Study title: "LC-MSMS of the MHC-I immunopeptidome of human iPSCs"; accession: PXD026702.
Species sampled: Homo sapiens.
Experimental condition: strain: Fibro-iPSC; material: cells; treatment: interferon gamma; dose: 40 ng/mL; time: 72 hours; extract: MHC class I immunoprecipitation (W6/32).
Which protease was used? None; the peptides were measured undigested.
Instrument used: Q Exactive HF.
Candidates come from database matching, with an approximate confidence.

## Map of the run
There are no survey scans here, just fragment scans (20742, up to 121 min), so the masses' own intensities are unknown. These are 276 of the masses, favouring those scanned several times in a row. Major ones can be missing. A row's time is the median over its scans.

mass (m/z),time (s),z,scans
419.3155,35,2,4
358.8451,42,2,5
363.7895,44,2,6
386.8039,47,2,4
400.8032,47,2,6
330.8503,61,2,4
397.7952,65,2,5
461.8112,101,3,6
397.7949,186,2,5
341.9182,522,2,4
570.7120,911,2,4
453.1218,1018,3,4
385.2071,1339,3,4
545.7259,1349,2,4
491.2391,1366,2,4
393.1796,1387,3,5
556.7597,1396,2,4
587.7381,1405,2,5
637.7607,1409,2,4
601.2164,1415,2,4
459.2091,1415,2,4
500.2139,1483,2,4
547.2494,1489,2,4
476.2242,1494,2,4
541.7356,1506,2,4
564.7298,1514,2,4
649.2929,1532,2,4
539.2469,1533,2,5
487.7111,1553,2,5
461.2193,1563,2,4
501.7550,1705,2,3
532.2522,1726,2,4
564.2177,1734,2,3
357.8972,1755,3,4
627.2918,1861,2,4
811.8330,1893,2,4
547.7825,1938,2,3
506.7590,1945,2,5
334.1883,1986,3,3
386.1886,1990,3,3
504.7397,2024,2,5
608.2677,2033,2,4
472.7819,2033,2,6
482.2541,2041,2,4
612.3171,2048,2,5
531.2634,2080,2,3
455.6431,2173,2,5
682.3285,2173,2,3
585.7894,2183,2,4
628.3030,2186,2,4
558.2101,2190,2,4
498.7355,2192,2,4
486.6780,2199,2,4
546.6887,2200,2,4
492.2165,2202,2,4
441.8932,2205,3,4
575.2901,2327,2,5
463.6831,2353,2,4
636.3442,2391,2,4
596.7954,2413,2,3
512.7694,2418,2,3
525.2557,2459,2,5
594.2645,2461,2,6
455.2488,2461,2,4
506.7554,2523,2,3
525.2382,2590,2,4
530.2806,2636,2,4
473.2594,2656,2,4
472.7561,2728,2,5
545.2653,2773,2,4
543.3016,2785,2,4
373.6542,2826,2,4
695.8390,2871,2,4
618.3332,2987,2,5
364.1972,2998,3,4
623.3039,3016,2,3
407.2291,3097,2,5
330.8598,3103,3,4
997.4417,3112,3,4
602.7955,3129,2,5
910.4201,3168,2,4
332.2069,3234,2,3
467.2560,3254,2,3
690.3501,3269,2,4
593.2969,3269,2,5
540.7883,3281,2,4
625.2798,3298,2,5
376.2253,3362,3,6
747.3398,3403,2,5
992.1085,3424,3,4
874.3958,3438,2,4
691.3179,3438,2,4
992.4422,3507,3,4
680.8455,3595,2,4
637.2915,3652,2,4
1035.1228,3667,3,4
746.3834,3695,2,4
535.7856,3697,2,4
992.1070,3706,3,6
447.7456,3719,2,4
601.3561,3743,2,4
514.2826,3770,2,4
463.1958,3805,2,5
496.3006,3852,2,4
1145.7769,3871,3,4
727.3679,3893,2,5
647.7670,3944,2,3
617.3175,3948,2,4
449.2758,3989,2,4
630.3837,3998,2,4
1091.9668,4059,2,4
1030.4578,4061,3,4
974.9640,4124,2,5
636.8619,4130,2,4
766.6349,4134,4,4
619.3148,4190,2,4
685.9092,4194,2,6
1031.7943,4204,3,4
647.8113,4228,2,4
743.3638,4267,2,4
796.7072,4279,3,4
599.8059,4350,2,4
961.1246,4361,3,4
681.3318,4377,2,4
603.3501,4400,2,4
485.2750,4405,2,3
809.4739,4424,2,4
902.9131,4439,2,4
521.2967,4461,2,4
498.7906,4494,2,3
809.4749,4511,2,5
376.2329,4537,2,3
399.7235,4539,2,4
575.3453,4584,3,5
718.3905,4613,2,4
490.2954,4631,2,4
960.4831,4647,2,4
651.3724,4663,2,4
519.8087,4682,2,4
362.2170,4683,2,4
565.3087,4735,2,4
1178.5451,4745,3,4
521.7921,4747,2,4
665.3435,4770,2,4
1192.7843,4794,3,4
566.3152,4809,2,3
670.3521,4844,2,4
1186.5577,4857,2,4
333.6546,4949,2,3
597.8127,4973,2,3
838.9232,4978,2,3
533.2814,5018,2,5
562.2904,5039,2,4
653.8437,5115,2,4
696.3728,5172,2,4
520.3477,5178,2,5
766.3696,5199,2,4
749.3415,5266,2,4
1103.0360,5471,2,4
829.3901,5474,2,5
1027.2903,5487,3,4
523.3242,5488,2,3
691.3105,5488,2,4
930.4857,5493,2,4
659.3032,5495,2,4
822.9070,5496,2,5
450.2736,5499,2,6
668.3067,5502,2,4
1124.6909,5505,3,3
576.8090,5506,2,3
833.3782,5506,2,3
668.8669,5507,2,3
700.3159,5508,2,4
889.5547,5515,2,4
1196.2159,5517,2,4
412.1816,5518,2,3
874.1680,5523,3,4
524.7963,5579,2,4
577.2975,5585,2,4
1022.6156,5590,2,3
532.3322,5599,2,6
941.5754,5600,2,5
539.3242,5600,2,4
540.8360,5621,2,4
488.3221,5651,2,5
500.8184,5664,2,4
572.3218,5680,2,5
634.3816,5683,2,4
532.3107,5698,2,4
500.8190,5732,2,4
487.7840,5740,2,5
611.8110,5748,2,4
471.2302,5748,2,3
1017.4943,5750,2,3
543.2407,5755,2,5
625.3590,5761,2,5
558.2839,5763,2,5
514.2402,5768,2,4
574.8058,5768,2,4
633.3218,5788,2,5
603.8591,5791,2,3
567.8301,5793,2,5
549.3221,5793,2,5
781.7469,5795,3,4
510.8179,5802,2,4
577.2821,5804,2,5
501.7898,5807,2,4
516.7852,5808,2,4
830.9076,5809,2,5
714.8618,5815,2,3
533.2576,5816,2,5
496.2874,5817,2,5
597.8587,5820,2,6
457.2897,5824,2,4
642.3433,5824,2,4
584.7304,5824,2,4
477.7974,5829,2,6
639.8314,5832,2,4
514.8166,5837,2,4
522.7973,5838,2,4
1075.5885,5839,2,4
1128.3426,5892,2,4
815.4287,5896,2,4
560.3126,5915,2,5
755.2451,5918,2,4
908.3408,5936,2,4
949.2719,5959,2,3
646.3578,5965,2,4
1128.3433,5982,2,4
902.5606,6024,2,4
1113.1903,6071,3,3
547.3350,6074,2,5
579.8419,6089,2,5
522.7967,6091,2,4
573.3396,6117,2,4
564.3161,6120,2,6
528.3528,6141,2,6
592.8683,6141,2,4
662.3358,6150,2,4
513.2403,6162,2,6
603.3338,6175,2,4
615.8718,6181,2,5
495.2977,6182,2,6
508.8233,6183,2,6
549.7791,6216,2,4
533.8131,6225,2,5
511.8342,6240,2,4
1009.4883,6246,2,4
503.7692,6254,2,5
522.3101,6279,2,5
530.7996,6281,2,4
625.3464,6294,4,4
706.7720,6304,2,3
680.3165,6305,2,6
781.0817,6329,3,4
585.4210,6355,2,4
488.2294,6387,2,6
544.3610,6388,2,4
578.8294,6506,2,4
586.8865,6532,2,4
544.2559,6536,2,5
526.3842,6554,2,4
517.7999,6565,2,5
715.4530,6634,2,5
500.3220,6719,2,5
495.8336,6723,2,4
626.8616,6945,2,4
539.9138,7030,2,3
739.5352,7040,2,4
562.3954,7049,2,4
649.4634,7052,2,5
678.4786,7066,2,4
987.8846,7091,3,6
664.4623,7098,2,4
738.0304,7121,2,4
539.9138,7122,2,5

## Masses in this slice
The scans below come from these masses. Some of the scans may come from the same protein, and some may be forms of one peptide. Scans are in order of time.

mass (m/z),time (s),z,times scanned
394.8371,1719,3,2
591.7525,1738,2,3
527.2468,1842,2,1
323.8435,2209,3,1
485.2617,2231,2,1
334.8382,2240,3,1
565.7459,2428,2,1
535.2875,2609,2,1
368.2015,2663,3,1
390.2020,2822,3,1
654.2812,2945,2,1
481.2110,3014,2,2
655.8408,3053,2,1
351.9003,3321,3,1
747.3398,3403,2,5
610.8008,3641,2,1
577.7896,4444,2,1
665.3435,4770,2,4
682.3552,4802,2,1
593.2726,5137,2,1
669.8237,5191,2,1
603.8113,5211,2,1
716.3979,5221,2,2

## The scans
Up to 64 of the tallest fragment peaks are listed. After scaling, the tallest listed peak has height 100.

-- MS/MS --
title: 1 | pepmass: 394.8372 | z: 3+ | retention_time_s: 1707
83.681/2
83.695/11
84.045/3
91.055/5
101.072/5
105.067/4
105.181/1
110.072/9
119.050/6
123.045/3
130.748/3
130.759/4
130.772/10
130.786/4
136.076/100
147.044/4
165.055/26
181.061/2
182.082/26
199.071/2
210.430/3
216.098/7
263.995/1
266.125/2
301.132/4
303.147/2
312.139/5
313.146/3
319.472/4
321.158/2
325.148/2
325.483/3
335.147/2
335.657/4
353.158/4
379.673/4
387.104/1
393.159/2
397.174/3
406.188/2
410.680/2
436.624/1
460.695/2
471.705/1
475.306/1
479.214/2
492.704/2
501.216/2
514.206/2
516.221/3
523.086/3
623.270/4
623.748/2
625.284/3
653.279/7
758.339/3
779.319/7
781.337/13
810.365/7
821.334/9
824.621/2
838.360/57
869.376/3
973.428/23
Annotation:
84.045: immonium Q-NH3
101.072: immonium Q
110.072: immonium H
136.076: immonium Y
182.082: y1+
199.071: b2-NH3+
216.098: b2+
266.125: int QH
301.132: int HY
335.147: b3-H2O+
353.158: b3+
410.680: b7-H2O++
492.704: b8-NH3++
501.216: b8++
516.221: b4+
625.284: a5+
653.279: b5+
781.337: b6+
810.365: a7+
821.334: b7-NH3+
838.360: b7+
Possible peptides:
- SQHYHQGYY (confidence 99%)

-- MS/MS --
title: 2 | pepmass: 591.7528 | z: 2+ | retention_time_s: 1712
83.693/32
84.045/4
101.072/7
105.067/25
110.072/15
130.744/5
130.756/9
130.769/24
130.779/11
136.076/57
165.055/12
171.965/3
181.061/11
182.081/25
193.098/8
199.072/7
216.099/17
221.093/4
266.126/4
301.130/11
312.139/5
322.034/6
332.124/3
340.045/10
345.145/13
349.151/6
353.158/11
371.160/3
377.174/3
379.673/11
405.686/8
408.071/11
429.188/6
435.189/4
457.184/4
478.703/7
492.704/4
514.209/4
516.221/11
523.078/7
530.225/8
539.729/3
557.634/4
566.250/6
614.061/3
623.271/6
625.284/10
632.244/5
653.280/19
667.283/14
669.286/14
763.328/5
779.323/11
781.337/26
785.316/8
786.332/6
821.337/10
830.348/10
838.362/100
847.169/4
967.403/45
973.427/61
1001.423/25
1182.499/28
Same neutral mass as scan 1, in a different charge state and at about the same time. The peaks in common include that scan's b2+, b3+, b4+, b5+, b6+, b7+ and y1+.
Annotation:
84.045: immonium Q-NH3
101.072: immonium Q
110.072: immonium H
136.076: immonium Y
182.081: y1+
193.098: int GY-CO
199.072: b2-NH3+
216.099: b2+
221.093: int GY
266.126: int QH
301.130: int HY
345.145: y2+
349.151: int QGY
353.158: b3+
429.188: int QHY
492.704: b8-NH3++
516.221: b4+
530.225: y4+
539.729: y8-NH3++
566.250: int QHYH
625.284: a5+
653.280: b5+
667.283: y5+
763.328: b6-H2O+
781.337: b6+
821.337: b7-NH3+
830.348: y6+
838.362: b7+
967.403: y7+
973.427: a8+
1001.423: b8+
1182.499: precursor+
Possible peptides:
- SQHYHQGYY (confidence 99%)

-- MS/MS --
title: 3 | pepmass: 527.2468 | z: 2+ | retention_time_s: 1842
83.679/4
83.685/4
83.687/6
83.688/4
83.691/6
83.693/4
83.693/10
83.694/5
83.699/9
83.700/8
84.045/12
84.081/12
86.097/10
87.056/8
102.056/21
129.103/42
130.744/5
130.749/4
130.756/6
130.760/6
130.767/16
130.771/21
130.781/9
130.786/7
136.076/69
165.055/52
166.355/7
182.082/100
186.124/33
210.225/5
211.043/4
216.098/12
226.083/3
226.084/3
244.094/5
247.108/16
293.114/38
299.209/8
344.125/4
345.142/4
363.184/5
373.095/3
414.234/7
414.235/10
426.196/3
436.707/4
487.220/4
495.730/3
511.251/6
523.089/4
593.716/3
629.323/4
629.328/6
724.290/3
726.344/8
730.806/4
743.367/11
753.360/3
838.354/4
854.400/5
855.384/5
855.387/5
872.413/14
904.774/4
Annotation:
84.045: immonium E-H2O
84.081: immonium K-NH3
86.097: immonium L/I
87.056: immonium N
102.056: immonium E
136.076: immonium Y
182.082: y1+
186.124: b2+
216.098: int NT
226.083: int NE-H2O
244.094: int NE
293.114: y2-H2O+
299.209: b3+
345.142: int TNE
363.184: b7-H2O++
414.235: b4+
436.707: b8++
511.251: b5-NH3+
629.323: b6+
726.344: b7-NH3+
743.367: b7+
854.400: b8-H2O+
855.384: b8-NH3+
872.413: b8+
Possible peptides:
- GKLDNTNEY (confidence 99%)

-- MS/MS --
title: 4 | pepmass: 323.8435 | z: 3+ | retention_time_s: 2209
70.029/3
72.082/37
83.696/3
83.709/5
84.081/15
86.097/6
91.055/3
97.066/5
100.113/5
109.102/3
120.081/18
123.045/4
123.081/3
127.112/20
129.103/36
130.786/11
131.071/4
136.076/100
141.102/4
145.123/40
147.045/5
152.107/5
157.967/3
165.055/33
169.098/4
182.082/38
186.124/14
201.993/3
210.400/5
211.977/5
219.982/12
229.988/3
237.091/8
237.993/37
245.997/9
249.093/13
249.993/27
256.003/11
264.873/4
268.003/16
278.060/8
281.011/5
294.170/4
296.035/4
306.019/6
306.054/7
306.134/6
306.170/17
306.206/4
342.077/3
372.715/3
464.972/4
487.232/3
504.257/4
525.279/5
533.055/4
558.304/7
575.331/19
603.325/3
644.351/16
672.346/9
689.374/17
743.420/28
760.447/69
Annotation:
72.082: immonium V
84.081: immonium K-NH3
120.081: immonium F
136.076: immonium Y
169.098: b2-NH3+
182.082: y1+
186.124: b2+
558.304: b6-NH3+
575.331: b6+
672.346: b7-NH3+
689.374: b7+
Possible peptides:
- GKGKFGNVY (confidence 99%)

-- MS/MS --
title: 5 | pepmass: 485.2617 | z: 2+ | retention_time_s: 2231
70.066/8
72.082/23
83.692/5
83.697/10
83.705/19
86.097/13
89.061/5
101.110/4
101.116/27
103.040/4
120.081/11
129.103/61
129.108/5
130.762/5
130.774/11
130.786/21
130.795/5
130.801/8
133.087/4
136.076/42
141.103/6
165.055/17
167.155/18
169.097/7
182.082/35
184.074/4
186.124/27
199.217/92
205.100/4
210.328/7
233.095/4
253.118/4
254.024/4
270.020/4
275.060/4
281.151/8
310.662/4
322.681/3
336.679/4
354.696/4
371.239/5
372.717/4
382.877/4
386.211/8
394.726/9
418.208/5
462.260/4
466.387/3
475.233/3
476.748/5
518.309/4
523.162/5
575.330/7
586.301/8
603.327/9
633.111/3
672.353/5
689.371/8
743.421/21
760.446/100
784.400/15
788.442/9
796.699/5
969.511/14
The same neutral mass as scan 4, in a different charge state and at about the same time. Recurring here: that scan's b2+, b6+, b7+ and y1+.
Annotation:
72.082: immonium V
120.081: immonium F
136.076: immonium Y
169.097: b2-NH3+
182.082: y1+
186.124: b2+
281.151: y2+
336.679: b7-NH3++
371.239: b4+
386.211: b8-NH3++
394.726: b8++
418.208: int FGNV
476.748: precursor-NH3++
518.309: b5+
575.330: b6+
672.353: b7-NH3+
689.371: b7+
760.446: a8+
784.400: y7+
788.442: b8+
969.511: precursor+
Possible peptides:
- GKGKFGNVY (confidence 99%)

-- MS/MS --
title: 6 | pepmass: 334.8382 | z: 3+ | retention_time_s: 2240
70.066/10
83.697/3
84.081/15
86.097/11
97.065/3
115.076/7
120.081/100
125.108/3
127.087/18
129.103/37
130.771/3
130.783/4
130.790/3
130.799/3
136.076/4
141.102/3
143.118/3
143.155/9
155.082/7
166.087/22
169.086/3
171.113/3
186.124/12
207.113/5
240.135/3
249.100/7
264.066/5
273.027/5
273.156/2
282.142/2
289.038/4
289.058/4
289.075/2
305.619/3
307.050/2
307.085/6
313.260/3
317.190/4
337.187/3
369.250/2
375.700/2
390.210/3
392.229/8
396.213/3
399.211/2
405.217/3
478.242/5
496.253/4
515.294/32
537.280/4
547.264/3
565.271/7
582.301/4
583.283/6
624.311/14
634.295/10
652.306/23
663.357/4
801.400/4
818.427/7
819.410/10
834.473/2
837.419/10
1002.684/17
Annotation:
84.081: immonium K-NH3
120.081: immonium F
166.087: y1+
186.124: b2+
273.156: b3+
375.700: b7++
478.242: y4-H2O+
496.253: y4+
565.271: y5-H2O+
583.283: y5+
663.357: b6+
819.410: b8-H2O+
837.419: b8+
Possible peptides:
- GKSFSRSSF (confidence 99%)

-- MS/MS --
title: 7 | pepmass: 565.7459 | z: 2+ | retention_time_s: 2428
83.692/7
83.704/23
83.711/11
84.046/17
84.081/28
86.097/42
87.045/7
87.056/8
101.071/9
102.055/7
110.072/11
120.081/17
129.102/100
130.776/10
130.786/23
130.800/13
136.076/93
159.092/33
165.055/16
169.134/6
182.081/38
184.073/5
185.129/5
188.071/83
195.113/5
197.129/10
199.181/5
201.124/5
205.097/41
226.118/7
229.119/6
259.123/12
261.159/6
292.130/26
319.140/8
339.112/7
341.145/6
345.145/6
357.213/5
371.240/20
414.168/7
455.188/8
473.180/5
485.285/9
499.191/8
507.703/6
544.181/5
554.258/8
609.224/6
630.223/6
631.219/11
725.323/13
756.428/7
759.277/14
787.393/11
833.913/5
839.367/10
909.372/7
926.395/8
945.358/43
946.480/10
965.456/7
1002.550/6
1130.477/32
Annotation:
84.046: immonium E-H2O
87.056: immonium N
102.055: immonium E
159.092: immonium W
169.134: a2+
197.129: b2+
205.097: y1+
292.130: y2+
554.258: b5+
725.323: b7+
839.367: b8+
909.372: b9-NH3+
926.395: b9+
Possible peptides:
- VPENNGNNSW (confidence 99%)

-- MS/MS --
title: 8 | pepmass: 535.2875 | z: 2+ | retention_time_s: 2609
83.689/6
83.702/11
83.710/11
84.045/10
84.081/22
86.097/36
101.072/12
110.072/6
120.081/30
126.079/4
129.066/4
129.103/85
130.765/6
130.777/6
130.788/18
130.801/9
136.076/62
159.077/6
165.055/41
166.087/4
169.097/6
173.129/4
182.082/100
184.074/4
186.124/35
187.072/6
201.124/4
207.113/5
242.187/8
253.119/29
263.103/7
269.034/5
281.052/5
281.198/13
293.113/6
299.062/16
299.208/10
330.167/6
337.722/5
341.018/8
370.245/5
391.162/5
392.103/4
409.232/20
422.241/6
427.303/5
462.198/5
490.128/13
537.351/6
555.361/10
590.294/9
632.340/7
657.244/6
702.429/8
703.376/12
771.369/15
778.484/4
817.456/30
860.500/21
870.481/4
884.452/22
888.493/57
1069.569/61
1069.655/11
Annotation:
84.045: immonium Q-NH3
84.081: immonium K-NH3
86.097: immonium L/I
101.072: immonium Q
120.081: immonium F
136.076: immonium Y
159.077: int DA-CO
169.097: b2-NH3+
182.082: y1+
186.124: b2+
187.072: int DA
242.187: int KL
253.119: y2+
263.103: int FD
281.198: b3-H2O+
299.208: b3+
370.245: int LKQ
391.162: int QFD
409.232: b7++
427.303: b4+
462.198: int QFDA
537.351: b5-H2O+
555.361: b5+
702.429: b6+
771.369: y6+
817.456: b7+
860.500: a8+
870.481: b8-H2O+
884.452: y7+
888.493: b8+
1069.569: precursor+
Possible peptides:
- GKLKQFDAY (confidence 99%)

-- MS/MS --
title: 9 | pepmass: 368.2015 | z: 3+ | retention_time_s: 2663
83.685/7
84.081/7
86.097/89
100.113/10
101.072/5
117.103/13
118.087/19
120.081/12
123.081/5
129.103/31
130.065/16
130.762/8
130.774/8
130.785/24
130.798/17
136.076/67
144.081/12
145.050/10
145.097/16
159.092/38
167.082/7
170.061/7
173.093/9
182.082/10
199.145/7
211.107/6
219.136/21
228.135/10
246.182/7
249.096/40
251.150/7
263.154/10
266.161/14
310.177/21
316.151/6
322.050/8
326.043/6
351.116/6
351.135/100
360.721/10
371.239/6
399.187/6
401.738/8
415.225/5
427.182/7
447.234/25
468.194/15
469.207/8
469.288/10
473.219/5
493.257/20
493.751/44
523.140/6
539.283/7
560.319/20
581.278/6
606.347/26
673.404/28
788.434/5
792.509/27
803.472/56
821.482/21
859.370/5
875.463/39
Annotation:
84.081: immonium K-NH3
86.097: immonium L/I
101.072: immonium Q
136.076: immonium Y
182.082: y1+
211.107: b2-NH3+
228.135: b2+
310.177: y2+
316.151: int SDL
447.234: y3+
493.257: y8-H2O++
493.751: y8-NH3++
560.319: y4+
673.404: y5+
788.434: y6+
875.463: y7+
Possible peptides:
- VQSDLLHKY (confidence 99%)

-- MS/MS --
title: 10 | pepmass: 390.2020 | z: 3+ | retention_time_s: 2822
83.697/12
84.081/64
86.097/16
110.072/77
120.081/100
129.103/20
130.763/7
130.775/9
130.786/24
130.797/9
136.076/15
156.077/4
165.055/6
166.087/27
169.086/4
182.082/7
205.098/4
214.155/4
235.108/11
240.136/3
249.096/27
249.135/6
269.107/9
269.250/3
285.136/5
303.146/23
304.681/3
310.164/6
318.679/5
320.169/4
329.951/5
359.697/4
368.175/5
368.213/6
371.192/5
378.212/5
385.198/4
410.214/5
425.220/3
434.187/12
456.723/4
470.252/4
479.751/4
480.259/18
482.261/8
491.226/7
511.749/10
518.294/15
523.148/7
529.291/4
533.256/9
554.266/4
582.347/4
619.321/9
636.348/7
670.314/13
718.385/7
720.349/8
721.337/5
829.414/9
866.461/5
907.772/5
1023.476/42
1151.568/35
Annotation:
84.081: immonium K-NH3
86.097: immonium L/I
110.072: immonium H
120.081: immonium F
166.087: y1+
240.136: b2-NH3+
269.107: int MH
285.136: y2-H2O+
303.146: y2+
310.164: b5-NH3++
318.679: b5++
359.697: b6-NH3++
368.175: int HVM
368.213: b6++
371.192: int QLE
425.220: b7-NH3++
434.187: y3+
456.723: y7++
482.261: b4-NH3+
511.749: y8-H2O++
533.256: y4+
619.321: b5-NH3+
636.348: b5+
670.314: y5+
718.385: b6-NH3+
866.461: b7+
1023.476: y8-NH3+
Possible peptides:
- KQLEHVMHF (confidence 99%)

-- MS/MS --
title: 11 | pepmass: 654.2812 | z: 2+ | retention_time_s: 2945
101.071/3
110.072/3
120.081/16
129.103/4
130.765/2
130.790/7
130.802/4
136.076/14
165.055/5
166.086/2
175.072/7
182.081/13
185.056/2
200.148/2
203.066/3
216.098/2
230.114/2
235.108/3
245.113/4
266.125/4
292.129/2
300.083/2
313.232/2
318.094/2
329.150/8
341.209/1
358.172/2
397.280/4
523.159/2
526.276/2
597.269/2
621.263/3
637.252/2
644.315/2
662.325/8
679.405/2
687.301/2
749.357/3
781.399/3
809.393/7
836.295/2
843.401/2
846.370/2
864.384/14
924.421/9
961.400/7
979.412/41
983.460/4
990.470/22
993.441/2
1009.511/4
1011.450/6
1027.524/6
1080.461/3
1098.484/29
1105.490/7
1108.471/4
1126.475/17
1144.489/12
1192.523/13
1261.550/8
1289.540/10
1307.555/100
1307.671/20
Annotation:
120.081: immonium F
136.076: immonium Y
175.072: a2+
182.081: y1+
185.056: b2-H2O+
203.066: b2+
300.083: b3-H2O+
318.094: b3+
329.150: y2+
621.263: b5+
687.301: y5+
749.357: b6+
843.401: y6+
846.370: b7-H2O+
864.384: b7+
961.400: b8-H2O+
979.412: b8+
990.470: y7+
1098.484: a9+
1105.490: y8+
1108.471: b9-H2O+
1126.475: b9+
1192.523: y9+
1307.555: precursor+
Possible peptides:
- DSDFRKDDFY (confidence 99%)

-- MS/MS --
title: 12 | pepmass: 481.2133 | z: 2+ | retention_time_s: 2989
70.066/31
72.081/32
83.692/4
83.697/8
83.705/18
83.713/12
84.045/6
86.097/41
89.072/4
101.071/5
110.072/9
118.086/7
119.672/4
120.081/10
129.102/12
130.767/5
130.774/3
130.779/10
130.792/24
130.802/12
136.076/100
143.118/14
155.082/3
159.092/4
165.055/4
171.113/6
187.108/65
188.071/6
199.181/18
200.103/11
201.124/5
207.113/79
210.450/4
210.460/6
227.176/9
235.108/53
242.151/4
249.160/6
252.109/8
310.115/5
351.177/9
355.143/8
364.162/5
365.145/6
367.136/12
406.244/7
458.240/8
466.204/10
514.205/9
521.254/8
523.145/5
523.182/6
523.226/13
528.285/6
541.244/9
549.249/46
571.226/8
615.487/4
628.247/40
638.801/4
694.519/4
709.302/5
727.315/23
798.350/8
Annotation:
72.081: immonium V
110.072: immonium H
136.076: immonium Y
143.118: int AV-CO
159.092: immonium W
171.113: int AV
207.113: a2+
235.108: b2+
252.109: int GGH
310.115: int GHD
351.177: int VGGH
364.162: y7++
367.136: int GGHD
514.205: y4+
571.226: y5+
628.247: y6+
709.302: y7-H2O+
727.315: y7+
798.350: y8+
Possible peptides:
- YAVGGHDGW (confidence 99%)

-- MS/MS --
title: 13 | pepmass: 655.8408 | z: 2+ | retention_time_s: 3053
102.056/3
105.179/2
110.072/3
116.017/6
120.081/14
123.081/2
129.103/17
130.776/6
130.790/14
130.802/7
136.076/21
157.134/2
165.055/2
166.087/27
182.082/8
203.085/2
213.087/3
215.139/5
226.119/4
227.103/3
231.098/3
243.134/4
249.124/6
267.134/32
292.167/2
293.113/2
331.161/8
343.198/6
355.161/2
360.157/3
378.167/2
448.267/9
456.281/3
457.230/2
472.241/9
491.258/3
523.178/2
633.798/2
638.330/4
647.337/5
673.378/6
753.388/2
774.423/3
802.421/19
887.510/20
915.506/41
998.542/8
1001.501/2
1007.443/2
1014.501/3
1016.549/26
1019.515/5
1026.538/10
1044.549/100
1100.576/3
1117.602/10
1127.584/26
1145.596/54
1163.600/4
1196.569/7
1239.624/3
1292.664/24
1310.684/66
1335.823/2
Annotation:
102.056: immonium E
120.081: immonium F
136.076: immonium Y
166.087: y1+
213.087: int ET-H2O
215.139: int EL-CO
226.119: int PQ
231.098: int ET
243.134: int EL
249.124: y2-H2O+
267.134: y2+
292.167: b2+
355.161: int PQE
378.167: y3-H2O+
448.267: b3+
673.378: b5+
774.423: a6+
802.421: b6+
887.510: a7+
915.506: b7+
1001.501: y8-H2O+
1016.549: a8+
1019.515: y8+
1026.538: b8-H2O+
1044.549: b8+
1117.602: a9+
1127.584: b9-H2O+
1145.596: b9+
1310.684: precursor+
Possible peptides:
- YKRPQELETF (confidence 99%)

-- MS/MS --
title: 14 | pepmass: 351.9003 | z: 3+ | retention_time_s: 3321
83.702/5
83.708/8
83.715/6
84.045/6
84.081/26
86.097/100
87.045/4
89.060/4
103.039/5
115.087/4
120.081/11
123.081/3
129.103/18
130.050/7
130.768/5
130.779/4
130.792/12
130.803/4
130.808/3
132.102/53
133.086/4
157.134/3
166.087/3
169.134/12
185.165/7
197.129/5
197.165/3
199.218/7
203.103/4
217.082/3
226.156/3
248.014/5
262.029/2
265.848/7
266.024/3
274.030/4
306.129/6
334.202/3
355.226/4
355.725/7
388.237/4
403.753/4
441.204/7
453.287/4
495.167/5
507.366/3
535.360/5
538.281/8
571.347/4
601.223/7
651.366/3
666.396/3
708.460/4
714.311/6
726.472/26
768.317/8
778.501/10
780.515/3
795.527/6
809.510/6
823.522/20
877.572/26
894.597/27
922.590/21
Annotation:
84.081: immonium K-NH3
86.097: immonium L/I
129.103: b2++
132.102: y1+
169.134: int PV-CO
197.129: int PV
226.156: int PK
355.226: b6-NH3++
388.237: b3+
403.753: b7-NH3++
453.287: b8-NH3++
535.360: int PKIPV
708.460: b6-H2O+
726.472: b6+
795.527: a7+
823.522: b7+
894.597: a8+
922.590: b8+
Possible peptides:
- KKMPKIPVL (confidence 99%)

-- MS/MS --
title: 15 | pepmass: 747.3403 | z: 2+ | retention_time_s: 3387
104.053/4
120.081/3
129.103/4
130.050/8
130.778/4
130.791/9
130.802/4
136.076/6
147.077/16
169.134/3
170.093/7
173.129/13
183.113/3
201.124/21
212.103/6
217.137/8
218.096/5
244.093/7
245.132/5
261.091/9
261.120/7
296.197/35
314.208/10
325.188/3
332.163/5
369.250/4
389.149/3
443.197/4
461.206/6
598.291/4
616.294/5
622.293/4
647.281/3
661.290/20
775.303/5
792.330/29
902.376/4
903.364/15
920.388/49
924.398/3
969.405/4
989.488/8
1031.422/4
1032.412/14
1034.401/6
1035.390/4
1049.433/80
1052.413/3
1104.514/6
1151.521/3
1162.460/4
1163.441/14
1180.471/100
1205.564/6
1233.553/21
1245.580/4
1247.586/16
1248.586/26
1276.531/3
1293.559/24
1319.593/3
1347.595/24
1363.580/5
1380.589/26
Annotation:
104.053: immonium M
130.050: y1-NH3+
147.077: y1+
173.129: a2+
183.113: b2-H2O+
201.124: b2+
217.137: int IM-CO
244.093: y2-NH3+
245.132: int IM
261.091: int ME
261.120: y2+
296.197: b3-H2O+
314.208: b3+
332.163: int SIM
389.149: int MEQ
461.206: int SIME
647.281: y10++
661.290: y5+
775.303: y6-NH3+
792.330: y6+
902.376: y7-H2O+
903.364: y7-NH3+
920.388: y7+
989.488: b8+
1031.422: y8-H2O+
1032.412: y8-NH3+
1049.433: y8+
1104.514: b9+
1162.460: y9-H2O+
1163.441: y9-NH3+
1180.471: y9+
1205.564: a10+
1233.553: b10+
1276.531: y10-NH3+
1293.559: y10+
1347.595: b11+
1380.589: y11+
Possible peptides:
- ISIMEQMRDENQ (confidence 99%)

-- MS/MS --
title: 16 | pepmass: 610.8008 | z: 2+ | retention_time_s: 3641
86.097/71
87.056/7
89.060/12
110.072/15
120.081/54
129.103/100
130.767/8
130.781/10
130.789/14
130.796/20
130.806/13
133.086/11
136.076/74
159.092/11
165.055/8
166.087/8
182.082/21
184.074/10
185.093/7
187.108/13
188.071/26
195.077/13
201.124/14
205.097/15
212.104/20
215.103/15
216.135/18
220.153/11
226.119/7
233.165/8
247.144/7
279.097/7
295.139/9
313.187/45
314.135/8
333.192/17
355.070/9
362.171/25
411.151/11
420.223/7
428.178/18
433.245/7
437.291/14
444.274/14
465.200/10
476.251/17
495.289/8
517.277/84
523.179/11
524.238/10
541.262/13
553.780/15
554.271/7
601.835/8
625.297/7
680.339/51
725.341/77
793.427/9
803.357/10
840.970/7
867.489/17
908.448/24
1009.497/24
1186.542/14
Annotation:
86.097: immonium L/I
87.056: a1+
136.076: immonium Y
159.092: immonium W
185.093: int PS
195.077: b2-NH3+
205.097: y1+
212.104: b2+
216.135: int SK
295.139: b3-H2O+
313.187: int PSK
314.135: int PTD
333.192: y2+
411.151: b4-NH3+
420.223: y3+
428.178: b4+
476.251: int YPSK
517.277: y4+
524.238: b5-NH3+
541.262: b5+
553.780: y9++
680.339: y5+
793.427: y6+
908.448: y7+
1009.497: y8+
Possible peptides:
- NPTDIYPSKW (confidence 99%)

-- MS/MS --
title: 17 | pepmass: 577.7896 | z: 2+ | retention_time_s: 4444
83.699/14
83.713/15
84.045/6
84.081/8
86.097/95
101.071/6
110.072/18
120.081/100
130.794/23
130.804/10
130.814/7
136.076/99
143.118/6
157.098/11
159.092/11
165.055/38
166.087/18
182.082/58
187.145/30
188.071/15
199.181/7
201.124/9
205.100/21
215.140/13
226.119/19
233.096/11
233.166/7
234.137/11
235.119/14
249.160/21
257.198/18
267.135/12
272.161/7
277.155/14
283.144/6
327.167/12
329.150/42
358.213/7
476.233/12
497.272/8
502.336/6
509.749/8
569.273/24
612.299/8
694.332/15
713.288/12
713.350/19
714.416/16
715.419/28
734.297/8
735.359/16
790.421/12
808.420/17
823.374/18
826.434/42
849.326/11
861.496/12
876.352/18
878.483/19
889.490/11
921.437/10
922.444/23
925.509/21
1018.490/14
Annotation:
84.045: immonium Q-NH3
86.097: immonium L/I
101.071: immonium Q
120.081: immonium F
136.076: immonium Y
182.082: y1+
187.145: a2+
215.140: b2+
226.119: int PQ
272.161: int TGL
327.167: int PQT
329.150: y2+
497.272: int PQTGL
569.273: precursor-NH3++
713.350: b7+
808.420: b8-H2O+
826.434: b8+
Possible peptides:
- TLDPQTGLFY (confidence 90%)

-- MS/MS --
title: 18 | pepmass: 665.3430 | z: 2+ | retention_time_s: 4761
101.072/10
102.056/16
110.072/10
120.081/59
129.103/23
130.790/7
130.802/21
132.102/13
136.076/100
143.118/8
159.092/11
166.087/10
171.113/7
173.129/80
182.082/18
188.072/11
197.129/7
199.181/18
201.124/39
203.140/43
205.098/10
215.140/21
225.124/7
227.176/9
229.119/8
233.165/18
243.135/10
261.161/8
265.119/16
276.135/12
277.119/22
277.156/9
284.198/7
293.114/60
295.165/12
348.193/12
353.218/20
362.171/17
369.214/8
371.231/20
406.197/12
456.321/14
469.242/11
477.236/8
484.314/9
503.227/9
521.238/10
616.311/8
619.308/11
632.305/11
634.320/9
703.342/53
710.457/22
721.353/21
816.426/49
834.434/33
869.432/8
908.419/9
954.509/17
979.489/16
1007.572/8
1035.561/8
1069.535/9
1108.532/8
Annotation: no assignments
Possible peptides: no peptide assigned

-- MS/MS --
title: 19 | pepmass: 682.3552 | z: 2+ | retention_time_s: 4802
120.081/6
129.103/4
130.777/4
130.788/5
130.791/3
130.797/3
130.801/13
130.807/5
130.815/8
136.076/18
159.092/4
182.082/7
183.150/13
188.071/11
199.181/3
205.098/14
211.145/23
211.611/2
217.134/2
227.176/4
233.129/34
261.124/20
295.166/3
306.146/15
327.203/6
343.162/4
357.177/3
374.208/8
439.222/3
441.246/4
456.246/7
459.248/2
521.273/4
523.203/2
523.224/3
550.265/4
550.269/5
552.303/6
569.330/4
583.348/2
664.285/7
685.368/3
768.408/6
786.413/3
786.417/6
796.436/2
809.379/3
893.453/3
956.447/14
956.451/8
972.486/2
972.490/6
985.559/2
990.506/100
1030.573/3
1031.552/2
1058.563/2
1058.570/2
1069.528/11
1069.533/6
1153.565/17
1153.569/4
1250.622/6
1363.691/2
Annotation:
120.081: immonium F
136.076: immonium Y
159.092: immonium W
183.150: a2+
205.098: y1+
211.145: b2+
233.129: int PY-CO
261.124: int PY
306.146: y2+
327.203: int PTK
374.208: b3+
441.246: int PTKN
521.273: b9-NH3++
550.265: y4+
685.368: int PTKNPF
796.436: b7-H2O+
893.453: y7+
972.490: y8-H2O+
990.506: y8+
1030.573: a9+
1058.570: b9+
1153.569: y9+
1250.622: y10+
Possible peptides:
- IPYPTKNPFTW (confidence 99%)

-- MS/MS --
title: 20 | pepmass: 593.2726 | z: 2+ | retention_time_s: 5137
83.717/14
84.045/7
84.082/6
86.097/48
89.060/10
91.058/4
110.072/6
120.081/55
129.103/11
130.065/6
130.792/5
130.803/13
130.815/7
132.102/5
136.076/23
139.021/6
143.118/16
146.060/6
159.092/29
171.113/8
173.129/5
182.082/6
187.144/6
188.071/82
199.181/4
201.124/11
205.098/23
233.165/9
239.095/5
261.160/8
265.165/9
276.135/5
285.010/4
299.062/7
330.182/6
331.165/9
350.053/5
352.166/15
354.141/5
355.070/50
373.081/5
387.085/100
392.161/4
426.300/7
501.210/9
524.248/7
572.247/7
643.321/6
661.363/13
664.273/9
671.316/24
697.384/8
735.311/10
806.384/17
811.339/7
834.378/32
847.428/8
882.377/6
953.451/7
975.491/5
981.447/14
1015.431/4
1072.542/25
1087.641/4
Annotation:
84.045: immonium E-H2O
110.072: immonium H
120.081: immonium F
136.076: immonium Y
143.118: a2+
159.092: immonium W
171.113: b2+
205.098: y1+
352.166: y2+
354.141: int SEH
501.210: int SEHF
524.248: b5+
643.321: a6+
671.316: b6+
806.384: a7+
834.378: b7+
953.451: a8+
981.447: b8+
1015.431: y7+
Possible peptides:
- VASEHFYFW (confidence 99%)

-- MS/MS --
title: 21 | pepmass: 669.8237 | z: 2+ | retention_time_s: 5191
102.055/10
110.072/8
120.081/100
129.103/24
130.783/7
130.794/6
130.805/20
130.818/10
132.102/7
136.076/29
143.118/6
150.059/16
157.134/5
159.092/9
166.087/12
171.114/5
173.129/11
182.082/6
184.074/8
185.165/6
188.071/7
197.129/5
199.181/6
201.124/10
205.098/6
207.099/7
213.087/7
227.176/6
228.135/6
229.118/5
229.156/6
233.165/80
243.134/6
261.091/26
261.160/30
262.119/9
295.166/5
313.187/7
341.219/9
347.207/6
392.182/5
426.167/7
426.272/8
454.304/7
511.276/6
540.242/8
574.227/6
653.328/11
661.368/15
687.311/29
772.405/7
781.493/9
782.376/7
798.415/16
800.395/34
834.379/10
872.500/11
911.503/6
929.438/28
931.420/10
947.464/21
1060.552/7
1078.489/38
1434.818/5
Annotation:
102.055: immonium E
110.072: immonium H
120.081: immonium F
150.059: y1+
199.181: int LI-CO
227.176: int LI
233.165: a2+
243.134: int IE
261.091: y2-H2O+
261.160: b2+
392.182: y3+
834.379: b7+
931.420: y8+
947.464: b8+
1060.552: b9+
1078.489: y9+
Possible peptides:
- FLFSSDHLIEM (confidence 99%)

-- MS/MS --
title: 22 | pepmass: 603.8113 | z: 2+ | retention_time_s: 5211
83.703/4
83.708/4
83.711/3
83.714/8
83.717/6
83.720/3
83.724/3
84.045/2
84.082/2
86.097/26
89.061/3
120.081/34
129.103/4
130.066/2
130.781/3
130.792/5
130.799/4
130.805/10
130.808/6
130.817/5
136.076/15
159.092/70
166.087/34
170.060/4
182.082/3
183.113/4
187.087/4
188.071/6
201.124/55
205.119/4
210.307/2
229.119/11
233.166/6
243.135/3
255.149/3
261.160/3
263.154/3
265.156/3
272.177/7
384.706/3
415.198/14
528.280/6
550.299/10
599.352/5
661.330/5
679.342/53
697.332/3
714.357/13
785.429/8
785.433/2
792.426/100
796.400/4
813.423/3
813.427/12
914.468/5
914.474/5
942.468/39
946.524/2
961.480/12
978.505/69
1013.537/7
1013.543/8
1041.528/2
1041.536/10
Annotation:
84.045: immonium E-H2O
86.097: immonium L/I
120.081: immonium F
159.092: immonium W
166.087: y1+
201.124: a2+
229.119: b2+
243.135: int LE
265.156: y2+
415.198: b3+
528.280: b4+
550.299: y4+
661.330: y5-H2O+
679.342: y5+
785.433: a6+
792.426: y6+
796.400: b6-NH3+
813.427: b6+
914.474: a7+
942.468: b7+
961.480: y7-NH3+
978.505: y7+
1013.543: a8+
1041.536: b8+
Possible peptides:
- DLWLEREVF (confidence 99%)

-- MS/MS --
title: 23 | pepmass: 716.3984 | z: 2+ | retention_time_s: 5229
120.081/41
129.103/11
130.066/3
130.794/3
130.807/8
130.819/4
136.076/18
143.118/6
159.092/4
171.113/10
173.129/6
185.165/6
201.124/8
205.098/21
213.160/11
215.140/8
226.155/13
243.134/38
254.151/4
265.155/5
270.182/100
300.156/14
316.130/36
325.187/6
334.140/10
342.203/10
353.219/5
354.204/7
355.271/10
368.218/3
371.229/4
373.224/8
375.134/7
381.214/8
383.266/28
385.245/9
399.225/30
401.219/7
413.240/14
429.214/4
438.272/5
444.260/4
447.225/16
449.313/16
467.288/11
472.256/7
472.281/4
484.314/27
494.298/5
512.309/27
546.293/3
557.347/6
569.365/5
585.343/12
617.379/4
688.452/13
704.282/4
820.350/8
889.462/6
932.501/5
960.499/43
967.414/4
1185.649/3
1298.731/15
Annotation: no assignments
Possible peptides: none found

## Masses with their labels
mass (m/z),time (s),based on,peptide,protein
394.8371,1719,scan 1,SQHYHQGYY,HNRNPU
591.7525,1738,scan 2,SQHYHQGYY,HNRNPU
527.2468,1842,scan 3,GKLDNTNEY,L1TD1
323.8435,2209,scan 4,GKGKFGNVY,AURKB (or a close relative)
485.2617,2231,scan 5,GKGKFGNVY,AURKB (or a close relative)
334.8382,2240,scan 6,GKSFSRSSF,ZNF189
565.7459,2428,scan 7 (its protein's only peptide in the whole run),VPENNGNNSW,INCENP (rests on one peptide)
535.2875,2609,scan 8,GKLKQFDAY,ERGIC3
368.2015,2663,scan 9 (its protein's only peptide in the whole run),VQSDLLHKY,SLC38A1 (rests on one peptide)
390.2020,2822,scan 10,KQLEHVMHF,TRIM24
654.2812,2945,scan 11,DSDFRKDDFY,VEZT
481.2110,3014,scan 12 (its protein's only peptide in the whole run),YAVGGHDGW,KLHL4 (or a close relative) (rests on one peptide)
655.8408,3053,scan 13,YKRPQELETF,ZC3H7B
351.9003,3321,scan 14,KKMPKIPVL,TCAF1
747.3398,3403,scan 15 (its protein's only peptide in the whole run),ISIMEQMRDENQ,IP6K1 (rests on one peptide)
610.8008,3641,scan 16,NPTDIYPSKW,TSC2
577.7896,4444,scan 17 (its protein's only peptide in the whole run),TLDPQTGLFY,EMSY (rests on one peptide)
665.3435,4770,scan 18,no label,-
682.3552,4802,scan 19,IPYPTKNPFTW,TECR
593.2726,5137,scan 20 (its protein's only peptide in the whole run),VASEHFYFW,INTS7 (rests on one peptide)
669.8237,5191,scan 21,FLFSSDHLIEM,MYO1B
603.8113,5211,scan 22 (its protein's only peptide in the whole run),DLWLEREVF,STRIP1 (rests on one peptide)
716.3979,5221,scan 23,no label,-